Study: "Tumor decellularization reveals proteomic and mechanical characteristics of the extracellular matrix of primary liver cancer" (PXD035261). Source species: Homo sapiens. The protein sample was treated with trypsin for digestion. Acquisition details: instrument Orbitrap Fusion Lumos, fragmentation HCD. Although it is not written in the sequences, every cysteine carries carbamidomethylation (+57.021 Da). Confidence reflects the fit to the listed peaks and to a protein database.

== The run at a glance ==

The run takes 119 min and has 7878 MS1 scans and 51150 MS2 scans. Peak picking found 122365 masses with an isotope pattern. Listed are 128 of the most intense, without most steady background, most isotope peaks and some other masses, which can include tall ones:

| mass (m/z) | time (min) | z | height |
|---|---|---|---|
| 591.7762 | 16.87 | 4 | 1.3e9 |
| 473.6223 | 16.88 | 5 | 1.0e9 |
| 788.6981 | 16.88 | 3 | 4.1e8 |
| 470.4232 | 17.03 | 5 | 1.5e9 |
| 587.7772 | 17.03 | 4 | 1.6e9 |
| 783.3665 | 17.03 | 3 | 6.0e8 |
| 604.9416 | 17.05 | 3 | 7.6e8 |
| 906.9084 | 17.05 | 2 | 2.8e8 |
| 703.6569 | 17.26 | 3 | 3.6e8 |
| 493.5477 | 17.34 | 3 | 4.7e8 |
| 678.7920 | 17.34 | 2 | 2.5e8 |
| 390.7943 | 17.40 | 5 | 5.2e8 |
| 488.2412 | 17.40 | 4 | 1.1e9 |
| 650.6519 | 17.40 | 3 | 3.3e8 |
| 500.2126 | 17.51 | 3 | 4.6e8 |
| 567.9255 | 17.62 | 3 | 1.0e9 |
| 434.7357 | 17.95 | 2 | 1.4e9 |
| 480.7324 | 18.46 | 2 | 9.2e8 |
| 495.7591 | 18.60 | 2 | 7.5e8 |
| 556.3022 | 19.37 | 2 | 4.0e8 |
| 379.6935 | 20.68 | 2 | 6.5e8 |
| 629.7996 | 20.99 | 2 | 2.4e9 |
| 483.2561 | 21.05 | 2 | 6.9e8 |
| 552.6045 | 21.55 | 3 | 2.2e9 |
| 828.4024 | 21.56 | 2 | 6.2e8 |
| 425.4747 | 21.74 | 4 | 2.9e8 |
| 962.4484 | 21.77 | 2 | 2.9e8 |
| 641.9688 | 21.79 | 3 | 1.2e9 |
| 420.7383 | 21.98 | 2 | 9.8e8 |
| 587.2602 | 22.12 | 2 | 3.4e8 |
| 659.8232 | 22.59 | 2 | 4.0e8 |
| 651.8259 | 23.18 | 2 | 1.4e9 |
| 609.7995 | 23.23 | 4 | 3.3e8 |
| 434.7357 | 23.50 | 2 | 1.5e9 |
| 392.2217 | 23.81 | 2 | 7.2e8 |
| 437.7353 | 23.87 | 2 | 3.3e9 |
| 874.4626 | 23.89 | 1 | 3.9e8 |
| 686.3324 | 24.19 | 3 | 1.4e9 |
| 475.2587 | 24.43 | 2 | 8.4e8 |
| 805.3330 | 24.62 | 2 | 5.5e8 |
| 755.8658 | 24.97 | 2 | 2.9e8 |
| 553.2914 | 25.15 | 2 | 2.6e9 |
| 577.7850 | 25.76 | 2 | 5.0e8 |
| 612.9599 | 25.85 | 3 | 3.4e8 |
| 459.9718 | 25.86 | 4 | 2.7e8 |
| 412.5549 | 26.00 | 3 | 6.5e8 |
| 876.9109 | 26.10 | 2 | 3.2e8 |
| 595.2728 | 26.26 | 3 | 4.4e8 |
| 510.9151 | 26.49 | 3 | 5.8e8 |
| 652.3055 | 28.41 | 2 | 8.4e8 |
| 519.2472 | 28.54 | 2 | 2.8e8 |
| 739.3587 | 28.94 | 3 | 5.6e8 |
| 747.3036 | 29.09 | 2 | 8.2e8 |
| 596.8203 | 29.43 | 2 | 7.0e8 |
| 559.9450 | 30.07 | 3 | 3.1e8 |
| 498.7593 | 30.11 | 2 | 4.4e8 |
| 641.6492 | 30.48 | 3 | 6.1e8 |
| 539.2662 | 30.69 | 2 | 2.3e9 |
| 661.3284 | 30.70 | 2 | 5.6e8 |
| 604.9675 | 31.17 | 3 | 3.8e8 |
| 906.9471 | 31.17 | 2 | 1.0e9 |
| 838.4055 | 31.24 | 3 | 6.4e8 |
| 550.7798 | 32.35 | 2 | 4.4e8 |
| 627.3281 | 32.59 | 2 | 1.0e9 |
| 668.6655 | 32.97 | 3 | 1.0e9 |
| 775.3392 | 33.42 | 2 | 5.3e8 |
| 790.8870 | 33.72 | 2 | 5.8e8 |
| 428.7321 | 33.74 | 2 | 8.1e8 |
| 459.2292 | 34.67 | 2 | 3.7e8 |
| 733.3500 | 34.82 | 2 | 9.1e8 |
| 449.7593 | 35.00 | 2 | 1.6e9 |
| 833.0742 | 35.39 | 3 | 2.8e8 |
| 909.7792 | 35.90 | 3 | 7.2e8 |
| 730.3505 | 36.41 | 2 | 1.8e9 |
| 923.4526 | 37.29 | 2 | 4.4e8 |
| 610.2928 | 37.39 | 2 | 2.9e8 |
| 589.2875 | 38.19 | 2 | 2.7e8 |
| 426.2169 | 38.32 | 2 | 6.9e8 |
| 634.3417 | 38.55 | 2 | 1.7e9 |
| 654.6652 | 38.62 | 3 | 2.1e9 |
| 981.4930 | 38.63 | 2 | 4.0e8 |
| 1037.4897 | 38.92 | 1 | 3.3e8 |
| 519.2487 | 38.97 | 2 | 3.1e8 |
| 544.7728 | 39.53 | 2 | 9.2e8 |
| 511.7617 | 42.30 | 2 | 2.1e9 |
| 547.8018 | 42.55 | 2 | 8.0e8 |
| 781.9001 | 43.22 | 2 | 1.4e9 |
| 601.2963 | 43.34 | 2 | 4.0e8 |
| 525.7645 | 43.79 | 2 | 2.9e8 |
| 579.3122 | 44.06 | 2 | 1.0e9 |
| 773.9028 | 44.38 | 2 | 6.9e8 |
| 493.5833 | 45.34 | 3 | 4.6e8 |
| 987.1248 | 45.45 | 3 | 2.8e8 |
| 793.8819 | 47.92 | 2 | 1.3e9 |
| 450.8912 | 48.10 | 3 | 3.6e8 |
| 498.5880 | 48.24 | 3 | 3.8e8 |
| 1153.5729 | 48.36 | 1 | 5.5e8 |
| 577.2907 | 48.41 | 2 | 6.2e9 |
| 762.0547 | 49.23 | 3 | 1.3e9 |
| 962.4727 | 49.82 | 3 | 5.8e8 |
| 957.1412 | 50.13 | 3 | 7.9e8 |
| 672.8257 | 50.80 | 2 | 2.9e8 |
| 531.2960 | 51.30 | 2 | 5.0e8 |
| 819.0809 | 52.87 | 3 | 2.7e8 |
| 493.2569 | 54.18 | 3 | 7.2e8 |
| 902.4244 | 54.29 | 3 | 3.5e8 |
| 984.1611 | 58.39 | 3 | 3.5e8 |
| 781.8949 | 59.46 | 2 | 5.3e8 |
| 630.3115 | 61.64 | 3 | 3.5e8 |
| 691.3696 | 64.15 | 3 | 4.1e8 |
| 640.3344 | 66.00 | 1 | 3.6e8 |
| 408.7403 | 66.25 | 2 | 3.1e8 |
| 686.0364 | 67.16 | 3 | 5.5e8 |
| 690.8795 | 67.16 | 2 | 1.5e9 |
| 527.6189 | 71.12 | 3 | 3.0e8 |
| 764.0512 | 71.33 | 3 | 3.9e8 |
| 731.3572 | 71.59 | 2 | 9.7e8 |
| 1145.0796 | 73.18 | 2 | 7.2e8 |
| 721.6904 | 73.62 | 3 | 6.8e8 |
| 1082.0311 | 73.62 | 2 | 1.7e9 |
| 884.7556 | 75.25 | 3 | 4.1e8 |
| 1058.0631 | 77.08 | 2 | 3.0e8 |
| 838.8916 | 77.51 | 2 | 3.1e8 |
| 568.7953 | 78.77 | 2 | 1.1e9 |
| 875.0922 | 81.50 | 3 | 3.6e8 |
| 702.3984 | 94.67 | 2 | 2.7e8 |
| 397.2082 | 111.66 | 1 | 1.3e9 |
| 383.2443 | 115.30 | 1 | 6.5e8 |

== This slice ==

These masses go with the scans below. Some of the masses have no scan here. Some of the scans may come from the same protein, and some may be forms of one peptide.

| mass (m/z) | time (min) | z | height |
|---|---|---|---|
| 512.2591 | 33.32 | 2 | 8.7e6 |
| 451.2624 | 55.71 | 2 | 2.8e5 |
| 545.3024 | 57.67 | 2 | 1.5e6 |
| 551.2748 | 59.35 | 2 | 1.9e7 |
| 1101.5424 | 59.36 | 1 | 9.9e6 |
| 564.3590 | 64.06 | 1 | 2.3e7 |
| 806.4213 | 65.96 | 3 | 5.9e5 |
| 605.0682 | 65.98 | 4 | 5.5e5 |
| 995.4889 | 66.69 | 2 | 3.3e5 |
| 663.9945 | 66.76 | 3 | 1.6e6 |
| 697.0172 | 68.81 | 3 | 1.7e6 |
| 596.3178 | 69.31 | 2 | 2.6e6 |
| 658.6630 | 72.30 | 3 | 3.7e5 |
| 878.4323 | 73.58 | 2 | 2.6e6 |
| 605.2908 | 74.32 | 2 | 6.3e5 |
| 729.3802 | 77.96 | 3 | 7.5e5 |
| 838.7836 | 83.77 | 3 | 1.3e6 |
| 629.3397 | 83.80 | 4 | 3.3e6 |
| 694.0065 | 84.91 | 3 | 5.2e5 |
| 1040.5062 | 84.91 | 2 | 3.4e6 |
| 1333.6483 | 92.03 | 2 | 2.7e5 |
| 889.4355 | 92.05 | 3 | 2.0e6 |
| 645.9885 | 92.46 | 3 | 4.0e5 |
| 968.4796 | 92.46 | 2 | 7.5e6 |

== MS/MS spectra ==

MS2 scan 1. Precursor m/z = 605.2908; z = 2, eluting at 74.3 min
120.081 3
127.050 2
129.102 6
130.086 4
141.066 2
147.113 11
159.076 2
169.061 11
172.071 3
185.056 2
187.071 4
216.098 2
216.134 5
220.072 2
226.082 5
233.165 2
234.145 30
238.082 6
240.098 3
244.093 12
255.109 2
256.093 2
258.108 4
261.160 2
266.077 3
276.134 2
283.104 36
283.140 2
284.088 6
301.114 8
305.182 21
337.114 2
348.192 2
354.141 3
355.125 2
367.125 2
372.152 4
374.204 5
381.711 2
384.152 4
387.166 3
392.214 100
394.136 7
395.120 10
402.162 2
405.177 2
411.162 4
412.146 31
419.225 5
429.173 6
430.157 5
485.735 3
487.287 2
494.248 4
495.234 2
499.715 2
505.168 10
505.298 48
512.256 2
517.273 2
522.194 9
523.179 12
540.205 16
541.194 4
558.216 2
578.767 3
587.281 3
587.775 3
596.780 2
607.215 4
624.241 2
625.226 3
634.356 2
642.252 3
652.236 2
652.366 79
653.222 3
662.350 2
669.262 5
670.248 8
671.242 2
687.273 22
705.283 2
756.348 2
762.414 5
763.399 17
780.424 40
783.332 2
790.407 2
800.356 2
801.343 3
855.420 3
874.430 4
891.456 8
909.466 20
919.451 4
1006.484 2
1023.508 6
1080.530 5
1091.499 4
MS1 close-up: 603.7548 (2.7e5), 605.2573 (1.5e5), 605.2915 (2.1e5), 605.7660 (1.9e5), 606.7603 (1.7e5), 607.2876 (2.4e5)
Peak annotations:
y1: 147.113
y2: 234.145
y3: 305.182
y4: 392.214
y5: 505.298
y6: 652.366
y7: 780.424
y8: 909.466
y9: 1023.508
y9 2+: 512.256
y10: 1080.530
b2: 187.071
b3: 301.114
b4: 430.157
b5: 558.216
b6: 705.283
y1-H2O: 129.102
y1-NH3: 130.086
y2-H2O: 216.134
y4-H2O: 374.204
y5-H2O: 487.287
y6-H2O: 634.356
y7-H2O: 762.414
y7-NH3: 763.399
y7-H2O 2+: 381.711
y8-H2O: 891.456
y9-NH3: 1006.484
b2-H2O: 169.061
b3-H2O: 283.104
b3-NH3: 284.088
b4-H2O: 412.146
b5-H2O: 540.205
b5-NH3: 541.194
b6-H2O: 687.273
b7-H2O: 800.356
b7-NH3: 801.343
a2: 159.076
a4: 402.162
prec-NH3 2+: 596.780
internal GN: 172.071
internal NE-CO: 216.098
internal NE-H2O: 226.082
internal FI-CO: 233.165
internal EQ-H2O: 240.098
internal NE: 244.093
internal EQ: 258.108
internal FI: 261.160
internal QF: 276.134
internal FIS: 348.192
internal NEQ-H2O: 354.141
internal NEQ: 372.152
internal EQF-H2O: 387.166
internal EQF: 405.177
internal FISA: 419.225
internal GNEQ: 429.173
Imm-F: 120.081
Possible peptides:
1. EGNEQFISASK (almost certain, 99%)

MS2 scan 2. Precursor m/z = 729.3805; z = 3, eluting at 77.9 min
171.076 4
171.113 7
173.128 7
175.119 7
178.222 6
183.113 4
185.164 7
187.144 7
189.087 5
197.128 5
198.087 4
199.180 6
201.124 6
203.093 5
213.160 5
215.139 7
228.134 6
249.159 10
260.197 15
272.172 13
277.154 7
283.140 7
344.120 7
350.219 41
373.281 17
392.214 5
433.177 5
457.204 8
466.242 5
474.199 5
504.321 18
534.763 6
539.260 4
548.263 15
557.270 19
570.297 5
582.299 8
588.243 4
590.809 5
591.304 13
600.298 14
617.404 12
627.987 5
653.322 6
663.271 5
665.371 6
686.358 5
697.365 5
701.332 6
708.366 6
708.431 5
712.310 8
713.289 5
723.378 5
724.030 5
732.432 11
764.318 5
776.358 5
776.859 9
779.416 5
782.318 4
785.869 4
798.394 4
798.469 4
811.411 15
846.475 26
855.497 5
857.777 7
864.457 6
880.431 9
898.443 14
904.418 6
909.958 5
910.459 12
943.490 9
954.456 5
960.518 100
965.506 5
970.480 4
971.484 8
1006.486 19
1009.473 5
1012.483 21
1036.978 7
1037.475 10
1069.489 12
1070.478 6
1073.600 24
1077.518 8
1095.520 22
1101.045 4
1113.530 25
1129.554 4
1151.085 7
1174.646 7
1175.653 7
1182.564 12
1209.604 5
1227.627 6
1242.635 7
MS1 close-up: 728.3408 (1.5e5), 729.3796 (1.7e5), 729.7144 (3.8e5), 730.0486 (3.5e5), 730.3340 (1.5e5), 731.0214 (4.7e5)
Peak annotations:
y2: 260.197
y3: 373.281
y3 2+: 187.144
y4: 504.321
y5: 617.404
y6: 732.432
y7: 846.475
y8: 960.518
y9: 1073.600
y10: 1174.646
b2: 213.160
b3: 350.219
b6: 697.365
b7: 811.411
b8: 898.443
b9: 1012.483
b10: 1113.530
b10 2+: 557.270
y8-NH3: 943.490
y16-H2O 2+: 909.958
b8-H2O: 880.431
b10-H2O: 1095.520
b10-H2O 2+: 548.263
b14-H2O 2+: 776.358
b14-NH3 2+: 776.859
a2: 185.164
prec-H2O 3+: 723.378
internal TL-H2O: 197.128
internal TL: 215.139
internal LN: 228.134
internal NND: 344.120
internal LNND: 457.204
internal NDIM: 474.199
internal PSYNSN: 663.271
y10 iso1: 1175.653
Possible peptides:
1. IVHPSYNSNTLNNDIMLIK (almost certain, 99%)

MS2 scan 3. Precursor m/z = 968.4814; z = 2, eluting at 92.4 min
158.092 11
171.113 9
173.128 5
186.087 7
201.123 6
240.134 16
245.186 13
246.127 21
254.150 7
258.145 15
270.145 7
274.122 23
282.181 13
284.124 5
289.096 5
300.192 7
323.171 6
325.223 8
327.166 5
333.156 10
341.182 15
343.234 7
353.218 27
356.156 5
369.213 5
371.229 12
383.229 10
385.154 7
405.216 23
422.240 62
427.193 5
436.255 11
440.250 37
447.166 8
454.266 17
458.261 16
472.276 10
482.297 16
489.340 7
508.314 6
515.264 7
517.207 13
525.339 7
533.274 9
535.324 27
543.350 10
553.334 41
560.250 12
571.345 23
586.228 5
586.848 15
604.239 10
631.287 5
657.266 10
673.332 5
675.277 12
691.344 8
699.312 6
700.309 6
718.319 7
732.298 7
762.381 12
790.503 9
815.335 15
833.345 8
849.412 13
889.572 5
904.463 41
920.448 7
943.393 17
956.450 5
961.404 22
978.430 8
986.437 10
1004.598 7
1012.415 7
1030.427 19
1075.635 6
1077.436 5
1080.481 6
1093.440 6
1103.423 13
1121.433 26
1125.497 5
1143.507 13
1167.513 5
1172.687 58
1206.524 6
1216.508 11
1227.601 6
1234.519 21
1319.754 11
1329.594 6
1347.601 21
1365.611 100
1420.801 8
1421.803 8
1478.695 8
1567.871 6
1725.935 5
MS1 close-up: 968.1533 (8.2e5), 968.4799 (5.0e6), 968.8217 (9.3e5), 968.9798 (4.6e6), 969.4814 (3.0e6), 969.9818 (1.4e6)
Peak annotations:
y2: 245.186
y3: 405.216
y4: 533.274
y6: 691.344
y7: 762.381
y8: 849.412
y9: 920.448
y10: 1080.481
y11: 1167.513
y13: 1365.611
y14: 1478.695
b2: 171.113
b3: 258.145
b4: 371.229
b5: 458.261
b6: 571.345
y4-H2O: 515.264
y6-H2O: 673.332
y13-H2O: 1347.601
b3-H2O: 240.134
b4-H2O: 353.218
b5-H2O: 440.250
b6-H2O: 553.334
b13-H2O: 1227.601
a4: 343.234
a6: 543.350
internal GTQC: 447.166
internal PTSCA: 517.207
internal PTSCAS: 604.239
Possible peptides:
1. VASISLPTSCASAGTQCLI (almost certain, 99%)

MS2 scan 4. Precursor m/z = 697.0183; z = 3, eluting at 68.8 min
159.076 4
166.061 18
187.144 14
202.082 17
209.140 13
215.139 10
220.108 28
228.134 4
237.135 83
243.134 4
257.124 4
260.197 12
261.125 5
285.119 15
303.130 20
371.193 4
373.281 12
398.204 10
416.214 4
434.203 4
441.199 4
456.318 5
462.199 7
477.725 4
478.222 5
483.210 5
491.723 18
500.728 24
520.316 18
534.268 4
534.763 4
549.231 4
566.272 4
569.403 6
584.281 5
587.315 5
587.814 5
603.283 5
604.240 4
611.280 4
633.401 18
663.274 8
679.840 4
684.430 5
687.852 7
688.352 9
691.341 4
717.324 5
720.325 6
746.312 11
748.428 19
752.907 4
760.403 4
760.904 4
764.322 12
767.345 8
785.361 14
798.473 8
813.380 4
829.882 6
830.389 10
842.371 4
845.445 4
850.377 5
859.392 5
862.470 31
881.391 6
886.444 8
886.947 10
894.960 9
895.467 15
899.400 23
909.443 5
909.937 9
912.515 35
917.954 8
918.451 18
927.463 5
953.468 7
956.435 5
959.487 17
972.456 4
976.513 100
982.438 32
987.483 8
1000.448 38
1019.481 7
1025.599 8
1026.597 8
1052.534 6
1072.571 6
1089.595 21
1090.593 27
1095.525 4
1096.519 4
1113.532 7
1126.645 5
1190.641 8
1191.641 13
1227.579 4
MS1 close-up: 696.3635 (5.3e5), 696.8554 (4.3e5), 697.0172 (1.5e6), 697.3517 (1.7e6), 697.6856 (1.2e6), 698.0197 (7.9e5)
Relative to scan 2, this peptide measures about 97.09 Da lighter. Shared peaks include that scan's y2, y3 and y3 2+. Shifted by that mass: scan 2's y5 to 520.316 (y4 here), y9 to 976.513 (y8 here).
Peak annotations:
y2: 260.197
y3: 373.281
y3 2+: 187.144
y4: 520.316
y5: 633.401
y6: 748.428
y7: 862.470
y8: 976.513
y9: 1089.595
y10: 1190.641
b2: 237.135
b5: 584.281
b7: 785.361
b8: 899.400
b9: 1000.448
b9 2+: 500.728
b10: 1113.532
b11: 1227.579
y4-CH4SO: 456.318
y5-CH4SO: 569.403
y6-CH4SO: 684.430
y7-CH4SO: 798.473
y7-NH3: 845.445
y8-CH4SO: 912.515
y8-NH3: 959.487
y9-CH4SO: 1025.599
y9-NH3: 1072.571
y10-CH4SO: 1126.645
y10-NH3 2+: 587.315
y12-NH3 2+: 687.852
y16-H2O 2+: 917.954
y16-NH3 2+: 918.451
b5-H2O: 566.272
b7-H2O: 767.345
b8-H2O: 881.391
b8-H2O 2+: 441.199
b9-H2O: 982.438
b9-H2O 2+: 491.723
b10-H2O: 1095.525
b15-NH3 2+: 850.377
a2: 209.140
a9: 972.456
prec-NH3 3+: 691.341
internal NS: 202.082
internal TL: 215.139
internal LN: 228.134
internal IM[+15.9949]: 261.125
internal SNT-H2O: 285.119
internal SNT: 303.130
internal SNTL: 416.214
internal PSYN: 462.199
internal PSYNS: 549.231
internal PSYNSN: 663.274
y10-NH3 2+ iso1: 587.814
y12-NH3 2+ iso1: 688.352
y9-CH4SO iso1: 1026.597
y9 iso1: 1090.593
b10-H2O iso1: 1096.519
Possible peptides:
1. VHPSYNSNTLNNDIM[+15.9949]LIK (almost certain, 99%)

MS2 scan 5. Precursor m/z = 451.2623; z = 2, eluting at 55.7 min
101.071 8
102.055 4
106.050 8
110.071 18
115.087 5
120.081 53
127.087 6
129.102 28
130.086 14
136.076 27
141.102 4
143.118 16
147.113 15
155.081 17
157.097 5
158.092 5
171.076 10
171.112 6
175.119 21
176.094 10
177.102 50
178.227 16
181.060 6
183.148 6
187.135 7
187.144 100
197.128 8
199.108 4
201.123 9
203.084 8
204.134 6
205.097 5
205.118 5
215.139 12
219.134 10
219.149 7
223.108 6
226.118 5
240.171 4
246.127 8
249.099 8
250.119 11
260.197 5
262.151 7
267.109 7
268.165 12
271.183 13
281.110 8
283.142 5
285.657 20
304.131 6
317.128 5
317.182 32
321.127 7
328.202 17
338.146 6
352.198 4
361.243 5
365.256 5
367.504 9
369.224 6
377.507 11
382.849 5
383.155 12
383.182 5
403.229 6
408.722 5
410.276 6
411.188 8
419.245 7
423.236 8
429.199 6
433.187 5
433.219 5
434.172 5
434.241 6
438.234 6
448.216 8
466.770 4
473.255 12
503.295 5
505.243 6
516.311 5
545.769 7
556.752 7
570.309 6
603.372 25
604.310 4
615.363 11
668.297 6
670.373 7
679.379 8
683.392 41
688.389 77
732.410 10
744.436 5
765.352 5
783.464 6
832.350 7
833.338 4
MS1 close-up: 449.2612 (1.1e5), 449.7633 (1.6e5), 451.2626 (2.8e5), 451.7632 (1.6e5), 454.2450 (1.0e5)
Peak annotations:
y1: 106.050
y2: 219.134
b4: 473.255
b5: 570.309
b5 2+: 285.657
b6: 683.392
y2-H2O: 201.123
a2: 246.127
Possible peptides:
1. CLKAPILS (less likely, 35%)

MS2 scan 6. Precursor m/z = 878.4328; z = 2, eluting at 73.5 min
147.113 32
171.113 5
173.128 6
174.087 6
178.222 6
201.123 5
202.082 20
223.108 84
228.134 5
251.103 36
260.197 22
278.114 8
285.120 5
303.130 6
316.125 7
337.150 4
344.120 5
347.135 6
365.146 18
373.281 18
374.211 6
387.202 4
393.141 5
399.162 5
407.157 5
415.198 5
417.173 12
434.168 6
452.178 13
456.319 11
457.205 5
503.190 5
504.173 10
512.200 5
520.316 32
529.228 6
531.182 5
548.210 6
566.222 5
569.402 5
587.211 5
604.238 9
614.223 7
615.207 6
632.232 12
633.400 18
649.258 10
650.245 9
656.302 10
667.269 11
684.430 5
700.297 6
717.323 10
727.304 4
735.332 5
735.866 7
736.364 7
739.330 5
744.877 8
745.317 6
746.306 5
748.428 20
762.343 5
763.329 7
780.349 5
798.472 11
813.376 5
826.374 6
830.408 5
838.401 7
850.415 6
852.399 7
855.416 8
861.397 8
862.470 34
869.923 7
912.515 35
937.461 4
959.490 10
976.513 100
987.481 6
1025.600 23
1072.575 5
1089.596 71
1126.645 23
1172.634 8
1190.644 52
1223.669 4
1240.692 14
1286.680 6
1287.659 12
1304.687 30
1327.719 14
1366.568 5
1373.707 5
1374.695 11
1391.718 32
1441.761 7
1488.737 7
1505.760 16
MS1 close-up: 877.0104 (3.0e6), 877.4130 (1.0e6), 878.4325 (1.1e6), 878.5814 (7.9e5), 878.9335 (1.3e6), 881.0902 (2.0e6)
Relative to scan 4, this peptide measures about 333.18 Da lighter. The peaks in common include that scan's y3, y4, y5, y6, y7, y8, y9 and y10. Moved by the same mass: that scan's b5 to 251.103 (b2 here), b7 to 452.178 (b4 here), b8 to 566.222 (b5 here), b9 to 667.269 (b6 here), b10 to 780.349 (b7 here).
Peak annotations:
y1: 147.113
y2: 260.197
y3: 373.281
y4: 520.316
y5: 633.400
y6: 748.428
y7: 862.470
y8: 976.513
y9: 1089.596
y10: 1190.644
y11: 1304.687
y12: 1391.718
y13: 1505.760
b2: 251.103
b3: 365.146
b4: 452.178
b5: 566.222
b6: 667.269
b7: 780.349
y4-CH4SO: 456.319
y5-CH4SO: 569.402
y6-CH4SO: 684.430
y7-CH4SO: 798.472
y8-CH4SO: 912.515
y8-NH3: 959.490
y9-CH4SO: 1025.600
y9-NH3: 1072.575
y10-CH4SO: 1126.645
y10-H2O: 1172.634
y11-CH4SO: 1240.692
y11-H2O: 1286.680
y11-NH3: 1287.659
y12-CH4SO: 1327.719
y12-H2O: 1373.707
y12-NH3: 1374.695
y13-CH4SO: 1441.761
y13-NH3: 1488.737
y13-NH3 2+: 744.877
b3-H2O: 347.135
b4-H2O: 434.168
b5-H2O: 548.210
b6-H2O: 649.258
b6-NH3: 650.245
b7-H2O: 762.343
b7-NH3: 763.329
b12-NH3: 1366.568
a2: 223.108
a3: 337.150
prec-NH3 2+: 869.923
internal NS-CO: 174.087
internal NS: 202.082
internal LN: 228.134
internal YN: 278.114
internal SNT-H2O: 285.120
internal SNT: 303.130
internal NSN: 316.125
internal NND: 344.120
internal IM[+15.9949]L: 374.211
internal NSNT: 417.173
internal LNND: 457.205
Possible peptides:
1. SYNSNTLNNDIM[+15.9949]LIK (almost certain, 99%)

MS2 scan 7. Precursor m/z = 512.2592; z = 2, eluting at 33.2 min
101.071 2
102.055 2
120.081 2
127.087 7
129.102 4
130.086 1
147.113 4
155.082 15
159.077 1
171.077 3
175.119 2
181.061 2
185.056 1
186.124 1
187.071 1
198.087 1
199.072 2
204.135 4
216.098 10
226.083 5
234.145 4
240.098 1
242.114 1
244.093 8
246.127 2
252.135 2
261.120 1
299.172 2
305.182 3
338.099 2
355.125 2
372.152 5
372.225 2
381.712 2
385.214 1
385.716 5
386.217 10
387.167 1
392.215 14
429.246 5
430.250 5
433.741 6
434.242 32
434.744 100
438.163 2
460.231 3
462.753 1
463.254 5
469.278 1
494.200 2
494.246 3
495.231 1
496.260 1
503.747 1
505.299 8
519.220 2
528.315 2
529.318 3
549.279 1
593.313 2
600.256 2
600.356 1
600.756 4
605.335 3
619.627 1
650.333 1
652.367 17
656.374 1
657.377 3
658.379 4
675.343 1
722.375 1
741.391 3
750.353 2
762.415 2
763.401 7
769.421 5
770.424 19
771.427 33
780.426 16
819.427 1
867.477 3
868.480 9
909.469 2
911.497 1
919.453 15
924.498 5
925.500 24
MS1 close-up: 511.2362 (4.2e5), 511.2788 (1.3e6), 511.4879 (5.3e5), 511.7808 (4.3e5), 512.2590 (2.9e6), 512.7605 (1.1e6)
Against scan 1, the neutral mass is about 186.06 Da lighter. Recurring here: scan 1's y1, y2, y3, y4, y5, y6, y7 and y8. Shifted by that mass: that scan's b4 to 244.093 (b2 here), b5 to 372.152 (b3 here), b6 to 519.220 (b4 here).
Peak annotations:
y1: 147.113
y2: 234.145
y3: 305.182
y4: 392.215
y5: 505.299
y6: 652.367
y7: 780.426
y8: 909.469
b2: 244.093
b3: 372.152
b4: 519.220
y1-H2O: 129.102
y1-NH3: 130.086
y7-H2O: 762.415
y7-NH3: 763.401
y7-H2O 2+: 381.712
b2-H2O: 226.083
b3-NH3: 355.125
a2: 216.098
prec-NH3 2+: 503.747
Imm-Q: 101.071
Imm-E: 102.055
Imm-F: 120.081
Possible peptides:
1. NEQFISASK (almost certain, 99%)

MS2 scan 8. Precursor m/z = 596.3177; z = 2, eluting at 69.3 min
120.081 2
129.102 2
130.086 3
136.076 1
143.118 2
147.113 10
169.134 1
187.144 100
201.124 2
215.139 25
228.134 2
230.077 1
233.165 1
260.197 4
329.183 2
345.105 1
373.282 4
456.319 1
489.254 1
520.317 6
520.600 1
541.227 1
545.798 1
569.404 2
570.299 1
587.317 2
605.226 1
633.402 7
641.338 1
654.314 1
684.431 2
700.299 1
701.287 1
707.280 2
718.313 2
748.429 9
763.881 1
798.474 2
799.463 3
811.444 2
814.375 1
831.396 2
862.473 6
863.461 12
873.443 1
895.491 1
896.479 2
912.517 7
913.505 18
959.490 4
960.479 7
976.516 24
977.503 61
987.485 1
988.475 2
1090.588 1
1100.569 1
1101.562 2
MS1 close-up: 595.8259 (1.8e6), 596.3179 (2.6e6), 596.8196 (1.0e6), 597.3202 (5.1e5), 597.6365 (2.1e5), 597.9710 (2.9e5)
Against scan 6, the neutral mass is about 564.23 Da lighter. The peaks in common include that scan's y1, y2, y3, y4, y5 and y6.
Peak annotations:
y1: 147.113
y2: 260.197
y3: 373.282
y4: 520.317
y5: 633.402
y6: 748.429
y7: 863.461
y8: 977.503
y8 2+: 489.254
y9: 1090.588
y9 2+: 545.798
b2: 215.139
b3: 329.183
y1-H2O: 129.102
y1-NH3: 130.086
y4-CH4SO: 456.319
y5-CH4SO: 569.404
y6-CH4SO: 684.431
y7-CH4SO: 799.463
y8-CH4SO: 913.505
y8-H2O: 959.490
y8-NH3: 960.479
b5-H2O: 541.227
b6-H2O: 654.314
a2: 187.144
prec-H2O 2+: 587.317
internal LN: 228.134
internal NN[+0.9840]: 230.077
internal NN[+0.9840]D: 345.105
Possible peptides:
1. TLNN[+0.9840]DIM[+15.9949]LIK (highly likely, 90%)
2. TLN[+0.9840]NDIM[+15.9949]LIK (less likely, 10%)

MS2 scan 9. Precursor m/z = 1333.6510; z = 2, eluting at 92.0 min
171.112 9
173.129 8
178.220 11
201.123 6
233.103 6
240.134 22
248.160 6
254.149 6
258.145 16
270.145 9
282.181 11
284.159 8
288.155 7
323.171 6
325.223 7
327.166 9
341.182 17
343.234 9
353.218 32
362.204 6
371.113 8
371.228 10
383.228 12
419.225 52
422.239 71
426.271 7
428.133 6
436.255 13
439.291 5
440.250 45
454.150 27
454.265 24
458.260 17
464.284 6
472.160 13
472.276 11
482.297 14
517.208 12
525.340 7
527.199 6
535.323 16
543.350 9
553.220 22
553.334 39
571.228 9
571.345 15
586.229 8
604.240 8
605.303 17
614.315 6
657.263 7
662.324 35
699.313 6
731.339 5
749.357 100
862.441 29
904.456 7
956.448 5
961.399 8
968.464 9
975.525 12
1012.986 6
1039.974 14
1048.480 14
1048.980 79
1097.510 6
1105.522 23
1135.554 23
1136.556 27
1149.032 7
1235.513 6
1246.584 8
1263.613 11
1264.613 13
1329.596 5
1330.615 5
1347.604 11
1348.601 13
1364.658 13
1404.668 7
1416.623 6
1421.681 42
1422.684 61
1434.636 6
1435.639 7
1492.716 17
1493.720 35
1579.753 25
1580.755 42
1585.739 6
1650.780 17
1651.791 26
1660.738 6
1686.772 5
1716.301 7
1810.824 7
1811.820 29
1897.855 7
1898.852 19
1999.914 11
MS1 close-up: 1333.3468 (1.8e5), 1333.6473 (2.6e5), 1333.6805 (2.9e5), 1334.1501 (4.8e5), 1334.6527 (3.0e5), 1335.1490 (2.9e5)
Compared with scan 3, the neutral mass is about 730.34 Da heavier. Shared peaks include that scan's b2, b3, b4, b5 and b6. Shifted by that mass: scan 3's y2 to 975.525 (y9 here), y3 to 1135.554 (y10 here), y4 to 1263.613 (y11 here), y6 to 1421.681 (y13 here), y7 to 1492.716 (y14 here).
Peak annotations:
y2: 248.160
y3: 362.204
y4: 419.225
y5: 605.303
y6: 662.324
y7: 749.357
y8: 862.441
y9: 975.525
y10: 1135.554
y11: 1263.613
y12: 1364.658
y13: 1421.681
y14: 1492.716
y15: 1579.753
y16: 1650.780
y17: 1810.824
y18: 1897.855
y20 2+: 1048.480
b2: 171.112
b3: 258.145
b4: 371.228
b5: 458.260
b6: 571.345
y7-H2O: 731.339
y11-NH3: 1246.584
y13-NH3: 1404.668
y20-NH3 2+: 1039.974
b3-H2O: 240.134
b4-H2O: 353.218
b5-H2O: 440.250
b6-H2O: 553.334
a4: 343.234
a6: 543.350
internal SI-CO: 173.129
internal SI: 201.123
internal SIS-H2O: 270.145
internal SIS: 288.155
internal PTSCA: 517.208
internal PTSCAS: 604.240
y10 iso1: 1136.556
y11 iso1: 1264.613
y13 iso1: 1422.684
y15 iso1: 1580.755
y16 iso1: 1651.791
Possible peptides:
1. VASISLPTSCASAGTQCLISGWGNTK (almost certain, 99%)

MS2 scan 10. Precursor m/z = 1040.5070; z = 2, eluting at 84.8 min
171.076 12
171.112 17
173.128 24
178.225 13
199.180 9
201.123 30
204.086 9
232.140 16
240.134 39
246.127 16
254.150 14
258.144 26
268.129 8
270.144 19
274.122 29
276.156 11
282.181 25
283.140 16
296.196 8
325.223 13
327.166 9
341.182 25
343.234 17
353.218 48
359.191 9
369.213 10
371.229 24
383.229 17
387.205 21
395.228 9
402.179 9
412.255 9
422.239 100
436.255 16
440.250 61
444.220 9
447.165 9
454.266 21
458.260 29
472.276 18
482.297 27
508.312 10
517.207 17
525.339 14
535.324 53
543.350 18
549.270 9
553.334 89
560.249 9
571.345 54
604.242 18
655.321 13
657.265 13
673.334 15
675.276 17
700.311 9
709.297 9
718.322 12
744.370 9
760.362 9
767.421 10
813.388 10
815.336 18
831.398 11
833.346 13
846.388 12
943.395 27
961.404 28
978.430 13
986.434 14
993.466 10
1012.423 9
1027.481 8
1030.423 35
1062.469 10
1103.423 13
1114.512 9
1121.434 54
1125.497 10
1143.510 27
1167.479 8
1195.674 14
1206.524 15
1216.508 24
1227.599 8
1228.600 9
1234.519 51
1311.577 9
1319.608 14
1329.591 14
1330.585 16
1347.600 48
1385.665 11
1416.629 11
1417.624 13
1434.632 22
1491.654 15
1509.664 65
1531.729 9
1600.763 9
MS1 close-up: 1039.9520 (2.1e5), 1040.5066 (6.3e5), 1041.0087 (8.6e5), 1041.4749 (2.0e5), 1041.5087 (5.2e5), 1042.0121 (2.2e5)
Compared with scan 3, the neutral mass is about 144.05 Da heavier. Recurring here: that scan's b2, b3, b4, b5 and b6. Moved by the same mass: that scan's y3 to 549.270 (y5 here), y8 to 993.466 (y10 here), y11 to 1311.577 (y13 here), y13 to 1509.664 (y15 here).
Peak annotations:
y3: 276.156
y5: 549.270
y10: 993.466
y13: 1311.577
y15: 1509.664
b2: 171.112
b3: 258.144
b4: 371.229
b5: 458.260
b6: 571.345
b16: 1531.729
y7-H2O: 760.362
y12-H2O: 1206.524
y15-H2O: 1491.654
b3-H2O: 240.134
b4-H2O: 353.218
b5-H2O: 440.250
b6-H2O: 553.334
b13-H2O: 1227.599
b15-H2O: 1385.665
a4: 343.234
a6: 543.350
internal ASIS: 359.191
internal CLI: 387.205
internal QCL: 402.179
internal GTQC: 447.165
internal PTSCA: 517.207
internal PTSCAS: 604.242
b13-H2O iso1: 1228.600
Possible peptides:
1. VASISLPTSCASAGTQCLISG (highly likely, 90%)

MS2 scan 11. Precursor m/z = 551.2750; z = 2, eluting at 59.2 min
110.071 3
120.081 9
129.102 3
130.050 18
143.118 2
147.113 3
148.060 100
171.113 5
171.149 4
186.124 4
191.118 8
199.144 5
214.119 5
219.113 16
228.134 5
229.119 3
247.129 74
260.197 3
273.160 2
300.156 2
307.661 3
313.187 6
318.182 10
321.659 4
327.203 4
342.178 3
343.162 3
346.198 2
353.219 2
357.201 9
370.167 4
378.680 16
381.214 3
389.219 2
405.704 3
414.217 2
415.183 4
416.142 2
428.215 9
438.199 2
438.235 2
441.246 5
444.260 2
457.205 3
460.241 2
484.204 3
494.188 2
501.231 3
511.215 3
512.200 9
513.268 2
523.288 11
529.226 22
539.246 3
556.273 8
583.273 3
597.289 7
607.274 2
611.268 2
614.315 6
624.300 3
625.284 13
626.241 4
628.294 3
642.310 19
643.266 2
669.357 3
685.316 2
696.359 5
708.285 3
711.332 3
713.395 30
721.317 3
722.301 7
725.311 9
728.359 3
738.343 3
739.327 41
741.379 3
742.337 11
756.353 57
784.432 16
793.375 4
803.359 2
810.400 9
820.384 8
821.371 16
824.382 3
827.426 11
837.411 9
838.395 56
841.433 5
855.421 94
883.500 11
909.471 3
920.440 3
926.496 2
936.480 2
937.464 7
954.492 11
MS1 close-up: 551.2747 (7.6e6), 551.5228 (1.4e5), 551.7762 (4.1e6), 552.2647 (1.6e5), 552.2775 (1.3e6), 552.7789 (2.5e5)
Peak annotations:
y1: 148.060
y2: 247.129
y3: 346.198
y4: 460.241
b2: 171.113
b3: 300.156
b4: 415.183
b5: 529.226
b6: 642.310
b7: 756.353
b8: 855.421
b9: 954.492
y1-H2O: 130.050
y2-H2O: 229.119
y6-H2O: 669.357
b5-H2O: 511.215
b5-NH3: 512.200
b6-H2O: 624.300
b6-NH3: 625.284
b7-H2O: 738.343
b7-NH3: 739.327
b8-H2O: 837.411
b8-NH3: 838.395
b9-H2O: 936.480
b9-NH3: 937.464
a2: 143.118
a5: 501.231
a6: 614.315
a7: 728.359
a8: 827.426
a9: 926.496
internal VV-CO: 171.149
internal NV-CO: 186.124
internal VV: 199.144
internal NV: 214.119
internal NI: 228.134
internal NVV: 313.187
internal INV: 327.203
internal NIN: 342.178
internal DNI: 343.162
internal GEDN: 416.142
internal NINV: 441.246
internal DNIN: 457.205
Possible peptides:
1. LGEDNINVVE (almost certain, 99%)

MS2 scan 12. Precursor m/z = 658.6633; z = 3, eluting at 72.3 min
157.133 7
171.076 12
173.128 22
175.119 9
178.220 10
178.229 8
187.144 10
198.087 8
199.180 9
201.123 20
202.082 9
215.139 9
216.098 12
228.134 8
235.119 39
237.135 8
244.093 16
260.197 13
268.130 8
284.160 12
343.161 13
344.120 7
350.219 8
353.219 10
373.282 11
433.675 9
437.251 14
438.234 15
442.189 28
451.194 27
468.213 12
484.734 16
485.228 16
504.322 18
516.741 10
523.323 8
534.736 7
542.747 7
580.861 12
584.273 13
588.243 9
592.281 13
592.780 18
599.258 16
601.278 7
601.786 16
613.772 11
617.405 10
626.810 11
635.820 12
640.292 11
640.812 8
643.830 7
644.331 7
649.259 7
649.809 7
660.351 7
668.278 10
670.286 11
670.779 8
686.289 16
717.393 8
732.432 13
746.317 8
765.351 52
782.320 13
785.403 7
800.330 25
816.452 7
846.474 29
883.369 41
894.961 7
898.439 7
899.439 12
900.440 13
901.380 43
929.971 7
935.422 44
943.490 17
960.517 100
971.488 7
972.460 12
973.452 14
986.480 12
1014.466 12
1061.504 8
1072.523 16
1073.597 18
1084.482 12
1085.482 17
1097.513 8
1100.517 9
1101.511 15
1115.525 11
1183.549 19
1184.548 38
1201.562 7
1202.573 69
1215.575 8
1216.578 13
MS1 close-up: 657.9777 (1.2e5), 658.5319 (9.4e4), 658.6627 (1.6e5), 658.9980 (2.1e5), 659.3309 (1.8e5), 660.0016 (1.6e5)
Compared with scan 2, the neutral mass is about 212.15 Da lighter. The peaks in common include scan 2's y3, y3 2+, y4, y5, y6, y7, y8 and y9. Shifted by that mass, divided by the ion's charge: scan 2's b7 to 599.258 (b5 here), b8 to 686.289 (b6 here), b9 to 800.330 (b7 here), b10 to 901.380 (b8 here), b10 2+ to 451.194 (b8 2+ here).
Peak annotations:
y2: 260.197
y3: 373.282
y3 2+: 187.144
y4: 504.322
y5: 617.405
y6: 732.432
y7: 846.474
y8: 960.517
y9: 1073.597
b2: 235.119
b5: 599.258
b6: 686.289
b7: 800.330
b8: 901.380
b8 2+: 451.194
b9: 1014.466
y8-NH3: 943.490
b6-H2O: 668.278
b7-H2O: 782.320
b8-H2O: 883.369
b8-H2O 2+: 442.189
b12-H2O 2+: 670.286
b12-NH3 2+: 670.779
internal NDI: 343.161
internal NND: 344.120
Possible peptides:
1. HPSYNSNTLNNDIMLIK (almost certain, 99%)

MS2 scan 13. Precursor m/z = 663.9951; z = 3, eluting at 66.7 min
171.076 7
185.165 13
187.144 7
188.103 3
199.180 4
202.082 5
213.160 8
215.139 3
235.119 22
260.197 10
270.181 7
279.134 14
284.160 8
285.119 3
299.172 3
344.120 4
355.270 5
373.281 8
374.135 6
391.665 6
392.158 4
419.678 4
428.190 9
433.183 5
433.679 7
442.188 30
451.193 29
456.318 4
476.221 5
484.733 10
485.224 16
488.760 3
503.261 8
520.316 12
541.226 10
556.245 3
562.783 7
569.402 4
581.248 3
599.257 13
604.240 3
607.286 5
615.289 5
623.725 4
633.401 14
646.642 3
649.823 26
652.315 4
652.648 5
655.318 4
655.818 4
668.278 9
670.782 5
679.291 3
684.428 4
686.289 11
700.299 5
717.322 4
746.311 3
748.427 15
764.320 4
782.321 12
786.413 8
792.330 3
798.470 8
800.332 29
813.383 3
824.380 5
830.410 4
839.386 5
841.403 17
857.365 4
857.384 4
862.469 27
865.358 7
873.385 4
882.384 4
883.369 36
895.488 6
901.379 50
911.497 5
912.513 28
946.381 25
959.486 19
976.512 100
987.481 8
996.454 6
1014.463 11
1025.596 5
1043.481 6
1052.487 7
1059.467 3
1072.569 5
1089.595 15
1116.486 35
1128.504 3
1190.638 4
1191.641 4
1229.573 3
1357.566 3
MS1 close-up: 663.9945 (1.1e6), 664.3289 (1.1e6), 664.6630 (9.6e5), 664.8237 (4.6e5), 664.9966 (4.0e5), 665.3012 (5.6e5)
Compared with scan 12, the neutral mass is about 16.00 Da heavier. Shared peaks include that scan's b6, b7, b8, b8 2+, b9, y2, y3 and y3 2+. Shifted by that mass: scan 12's y4 to 520.316, y5 to 633.401, y6 to 748.427, y7 to 862.469, y8 to 976.512.
Peak annotations:
y2: 260.197
y3: 373.281
y3 2+: 187.144
y4: 520.316
y5: 633.401
y6: 748.427
y7: 862.469
y8: 976.512
y8 2+: 488.760
y9: 1089.595
y10: 1190.638
b2: 235.119
b5: 599.257
b6: 686.289
b7: 800.332
b8: 901.379
b8 2+: 451.193
b9: 1014.463
b10: 1128.504
b12: 1357.566
b12 2+: 679.291
y3-H2O: 355.270
y4-CH4SO: 456.318
y5-CH4SO: 569.402
y6-CH4SO: 684.428
y7-CH4SO: 798.470
y8-CH4SO: 912.513
y8-NH3: 959.486
y9-CH4SO: 1025.596
y9-NH3: 1072.569
b5-H2O: 581.248
b6-H2O: 668.278
b7-H2O: 782.321
b7-H2O 2+: 391.665
b7-NH3 2+: 392.158
b8-H2O: 883.369
b8-H2O 2+: 442.188
b9-H2O: 996.454
b10-NH3 2+: 556.245
b12-NH3 2+: 670.782
b15-NH3 2+: 857.384
a8: 873.385
internal NS: 202.082
internal TL: 215.139
internal NND: 344.120
y10 iso1: 1191.641
Possible peptides:
1. HPSYNSNTLNNDIM[+15.9949]LIK (almost certain, 99%)

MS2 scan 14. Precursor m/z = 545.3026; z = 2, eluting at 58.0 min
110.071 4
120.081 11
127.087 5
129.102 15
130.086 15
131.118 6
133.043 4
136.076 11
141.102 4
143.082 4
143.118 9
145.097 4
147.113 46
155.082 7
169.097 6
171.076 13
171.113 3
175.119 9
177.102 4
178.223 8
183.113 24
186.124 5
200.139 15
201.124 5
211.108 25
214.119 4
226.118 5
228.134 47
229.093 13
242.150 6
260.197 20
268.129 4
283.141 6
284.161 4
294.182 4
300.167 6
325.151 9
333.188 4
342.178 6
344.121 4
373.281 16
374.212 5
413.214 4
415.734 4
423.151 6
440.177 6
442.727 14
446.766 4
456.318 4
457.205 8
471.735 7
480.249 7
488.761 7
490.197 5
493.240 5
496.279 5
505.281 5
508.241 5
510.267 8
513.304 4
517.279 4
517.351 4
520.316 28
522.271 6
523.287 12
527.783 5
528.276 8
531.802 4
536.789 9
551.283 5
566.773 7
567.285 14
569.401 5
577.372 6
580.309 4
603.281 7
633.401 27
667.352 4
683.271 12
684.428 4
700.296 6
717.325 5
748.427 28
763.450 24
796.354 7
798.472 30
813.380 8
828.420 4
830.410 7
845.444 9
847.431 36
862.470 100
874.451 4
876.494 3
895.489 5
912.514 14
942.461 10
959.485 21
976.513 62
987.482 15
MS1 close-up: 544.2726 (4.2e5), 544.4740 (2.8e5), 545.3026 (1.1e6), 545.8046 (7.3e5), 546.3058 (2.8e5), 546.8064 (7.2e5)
Relative to scan 6, the neutral mass is about 666.26 Da lighter. The peaks in common include scan 6's y1, y2, y3, y4, y5, y6, y7 and y8.
Peak annotations:
y1: 147.113
y2: 260.197
y3: 373.281
y4: 520.316
y5: 633.401
y6: 748.427
y7: 862.470
y8: 976.513
y8 2+: 488.761
b2: 228.134
b3: 342.178
b4: 457.205
b6: 717.325
b7: 830.410
y1-H2O: 129.102
y1-NH3: 130.086
y4-CH4SO: 456.318
y5-CH4SO: 569.401
y6-CH4SO: 684.428
y7-CH4SO: 798.472
y7-NH3: 845.444
y8-CH4SO: 912.514
y8-NH3: 959.485
y8-NH3 2+: 480.249
b2-NH3: 211.108
b3-NH3: 325.151
b4-NH3: 440.177
b6-NH3: 700.296
b7-NH3: 813.380
a2: 200.139
prec-CH4SO 2+: 513.304
prec-NH3 2+: 536.789
internal NN: 229.093
internal NND: 344.121
internal IM[+15.9949]L: 374.212
internal NDIM[+15.9949]: 490.197
Possible peptides:
1. LNNDIM[+15.9949]LIK (almost certain, 99%)

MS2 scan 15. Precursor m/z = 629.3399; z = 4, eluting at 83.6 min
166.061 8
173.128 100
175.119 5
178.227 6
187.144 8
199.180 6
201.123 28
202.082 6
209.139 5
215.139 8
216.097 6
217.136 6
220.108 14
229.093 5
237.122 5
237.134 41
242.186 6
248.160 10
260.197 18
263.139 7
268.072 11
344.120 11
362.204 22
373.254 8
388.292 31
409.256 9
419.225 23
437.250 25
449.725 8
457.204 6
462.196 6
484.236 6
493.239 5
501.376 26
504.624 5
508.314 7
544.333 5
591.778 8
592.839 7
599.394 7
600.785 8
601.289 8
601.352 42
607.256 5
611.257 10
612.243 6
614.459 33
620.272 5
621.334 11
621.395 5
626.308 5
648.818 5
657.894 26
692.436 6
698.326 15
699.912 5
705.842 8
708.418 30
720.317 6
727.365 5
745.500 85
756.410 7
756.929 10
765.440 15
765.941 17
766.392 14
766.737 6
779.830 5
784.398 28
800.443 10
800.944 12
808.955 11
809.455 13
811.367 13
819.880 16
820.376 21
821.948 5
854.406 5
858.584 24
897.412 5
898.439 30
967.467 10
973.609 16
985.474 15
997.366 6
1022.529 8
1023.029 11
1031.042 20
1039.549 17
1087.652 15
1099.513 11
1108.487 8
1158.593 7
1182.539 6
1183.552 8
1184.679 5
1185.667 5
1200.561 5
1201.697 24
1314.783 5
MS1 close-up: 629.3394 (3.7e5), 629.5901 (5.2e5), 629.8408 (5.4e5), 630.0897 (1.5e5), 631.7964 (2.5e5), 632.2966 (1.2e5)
Peak annotations:
y2: 260.197
y3: 388.292
y4: 501.376
y5: 614.459
y6: 745.500
y6 2+: 373.254
y7: 858.584
y8: 973.609
y9: 1087.652
y9 2+: 544.333
y10: 1201.697
y10 2+: 601.352
y11: 1314.783
y11 2+: 657.894
y12 2+: 708.418
y13 2+: 765.440
y14 2+: 808.955
y18 2+: 1039.549
b2: 201.123
b4: 437.250
b6: 621.334
b7: 784.398
b8: 898.439
b8 2+: 449.725
b9: 985.474
b9 2+: 493.239
b10: 1099.513
b11: 1200.561
b11 2+: 600.785
y2-H2O: 242.186
y10-NH3: 1184.679
y10-NH3 2+: 592.839
y13-NH3 2+: 756.929
y14-NH3 2+: 800.443
y18-NH3 2+: 1031.042
b7-H2O: 766.392
b9-H2O: 967.467
b9-H2O 2+: 484.236
b11-H2O 2+: 591.778
b12-NH3 2+: 648.818
b13-NH3 2+: 705.842
b15-H2O 2+: 819.880
b15-NH3 2+: 820.376
a2: 173.128
a4: 409.256
internal TL-CO: 187.144
internal NS: 202.082
internal VH-CO: 209.139
internal TL: 215.139
internal NT: 216.097
internal NN: 229.093
internal VH: 237.134
internal NND: 344.120
internal LNND: 457.204
internal PSYN: 462.196
b11 2+ iso1: 601.289
y13 2+ iso1: 765.941
y14-NH3 2+ iso1: 800.944
y14 2+ iso1: 809.455
Possible peptides:
1. SIVHPSYNSNTLNNDIMLIKLK (almost certain, 99%)

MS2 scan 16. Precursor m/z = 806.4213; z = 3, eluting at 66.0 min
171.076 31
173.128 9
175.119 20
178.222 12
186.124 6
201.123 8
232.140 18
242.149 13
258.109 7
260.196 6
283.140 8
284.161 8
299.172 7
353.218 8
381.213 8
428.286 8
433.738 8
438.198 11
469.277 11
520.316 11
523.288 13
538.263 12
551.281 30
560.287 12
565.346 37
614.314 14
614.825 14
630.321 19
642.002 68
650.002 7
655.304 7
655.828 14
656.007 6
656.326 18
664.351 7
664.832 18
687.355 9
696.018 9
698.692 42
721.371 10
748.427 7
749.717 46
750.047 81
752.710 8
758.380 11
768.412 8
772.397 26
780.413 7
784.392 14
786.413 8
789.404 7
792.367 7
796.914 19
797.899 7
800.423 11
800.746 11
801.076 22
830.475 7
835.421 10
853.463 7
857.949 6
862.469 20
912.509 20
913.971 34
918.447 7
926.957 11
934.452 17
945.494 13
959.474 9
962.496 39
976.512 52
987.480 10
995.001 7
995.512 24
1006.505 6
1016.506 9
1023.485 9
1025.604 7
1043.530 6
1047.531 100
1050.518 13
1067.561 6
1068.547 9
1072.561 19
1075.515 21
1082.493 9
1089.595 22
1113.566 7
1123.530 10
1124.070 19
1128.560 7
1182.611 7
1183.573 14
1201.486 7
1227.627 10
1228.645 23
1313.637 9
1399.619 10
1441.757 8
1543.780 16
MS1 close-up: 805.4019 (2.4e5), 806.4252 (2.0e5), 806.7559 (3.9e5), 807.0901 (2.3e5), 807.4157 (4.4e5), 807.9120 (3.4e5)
Compared with scan 4, this peptide measures about 328.21 Da heavier. Recurring here: that scan's y2, y4, y6, y7, y8 and y9. Moved by the same mass, divided by the ion's charge: scan 4's b2 to 565.346 (b5 here), b7 to 1113.566 (b10 here), b9 2+ to 664.832 (b12 2+ here).
Peak annotations:
y2: 260.196
y4: 520.316
y6: 748.427
y7: 862.469
y8: 976.512
y9: 1089.595
y16 2+: 926.957
b4: 428.286
b5: 565.346
b10: 1113.566
b11 2+: 614.314
b12 2+: 664.832
b13 2+: 721.371
b15 2+: 835.421
y8-CH4SO: 912.509
y9-CH4SO: 1025.604
y9-NH3: 1072.561
y12-H2O 2+: 687.355
y13-CH4SO: 1441.757
y16-NH3 2+: 918.447
b12-H2O 2+: 655.828
b12-NH3 2+: 656.326
prec-H2O 3+: 800.423
prec-NH3 3+: 800.746
prec-NH3 3+ iso1: 801.076
Possible peptides:
1. KSIVHPSYNSNTLNNDIM[+15.9949]LIK (almost certain, 99%)

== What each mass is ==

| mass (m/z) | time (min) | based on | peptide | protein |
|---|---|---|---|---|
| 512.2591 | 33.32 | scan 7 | NEQFISASK | PRSS1 of Bos taurus, a contaminant |
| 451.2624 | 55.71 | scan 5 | CLKAPILS (only a guess) | PRSS1 of Bos taurus, a contaminant, if the peptide is right |
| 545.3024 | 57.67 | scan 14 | LNNDIM[+15.9949]LIK | PRSS1 of Bos taurus (or a close relative), a contaminant |
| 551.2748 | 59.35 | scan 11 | LGEDNINVVE | PRSS1 of Bos taurus, a contaminant |
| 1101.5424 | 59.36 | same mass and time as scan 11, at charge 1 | LGEDNINVVE | PRSS1 of Bos taurus, a contaminant |
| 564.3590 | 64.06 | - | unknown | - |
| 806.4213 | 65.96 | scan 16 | KSIVHPSYNSNTLNNDIM[+15.9949]LIK | PRSS1 of Bos taurus, a contaminant |
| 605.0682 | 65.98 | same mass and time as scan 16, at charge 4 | KSIVHPSYNSNTLNNDIM[+15.9949]LIK | PRSS1 of Bos taurus, a contaminant |
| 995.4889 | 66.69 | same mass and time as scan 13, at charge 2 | HPSYNSNTLNNDIM[+15.9949]LIK | PRSS1 of Bos taurus, a contaminant |
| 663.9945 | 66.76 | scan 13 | HPSYNSNTLNNDIM[+15.9949]LIK | PRSS1 of Bos taurus, a contaminant |
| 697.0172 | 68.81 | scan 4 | VHPSYNSNTLNNDIM[+15.9949]LIK | PRSS1 of Bos taurus, a contaminant |
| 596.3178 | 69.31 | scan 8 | TLNN[+0.9840]DIM[+15.9949]LIK (site uncertain) | PRSS1 of Bos taurus, a contaminant |
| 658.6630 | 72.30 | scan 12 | HPSYNSNTLNNDIMLIK | PRSS1 of Bos taurus, a contaminant |
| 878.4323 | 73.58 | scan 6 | SYNSNTLNNDIM[+15.9949]LIK | PRSS1 of Bos taurus, a contaminant |
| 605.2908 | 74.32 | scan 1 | EGNEQFISASK | PRSS1 of Bos taurus, a contaminant |
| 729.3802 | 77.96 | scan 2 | IVHPSYNSNTLNNDIMLIK | PRSS1 of Bos taurus, a contaminant |
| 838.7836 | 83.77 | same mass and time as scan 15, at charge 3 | SIVHPSYNSNTLNNDIMLIKLK | PRSS1 of Bos taurus, a contaminant |
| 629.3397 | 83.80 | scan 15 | SIVHPSYNSNTLNNDIMLIKLK | PRSS1 of Bos taurus, a contaminant |
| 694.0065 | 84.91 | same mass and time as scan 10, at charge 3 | VASISLPTSCASAGTQCLISG | PRSS1 of Bos taurus, a contaminant |
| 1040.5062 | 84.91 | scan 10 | VASISLPTSCASAGTQCLISG | PRSS1 of Bos taurus, a contaminant |
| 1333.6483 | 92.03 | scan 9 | VASISLPTSCASAGTQCLISGWGNTK | PRSS1 of Bos taurus, a contaminant |
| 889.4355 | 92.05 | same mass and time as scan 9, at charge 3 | VASISLPTSCASAGTQCLISGWGNTK | PRSS1 of Bos taurus, a contaminant |
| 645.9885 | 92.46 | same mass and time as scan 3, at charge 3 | VASISLPTSCASAGTQCLI | PRSS1 of Bos taurus, a contaminant |
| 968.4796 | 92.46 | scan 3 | VASISLPTSCASAGTQCLI | PRSS1 of Bos taurus, a contaminant |

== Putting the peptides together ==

- Scans 1, 2, 3, 4, 6, 7, 8, 9, 10, 11, 12, 13, 14, 15 and 16: 14 peptides of Serine protease 1 (PRSS1, P00760, Bos taurus), a common contaminant. These scans cover residues 73-114 and 123-148 of its 246 residues. 1 of the peptides could also come from a close relative. Scan 5 may belong here too.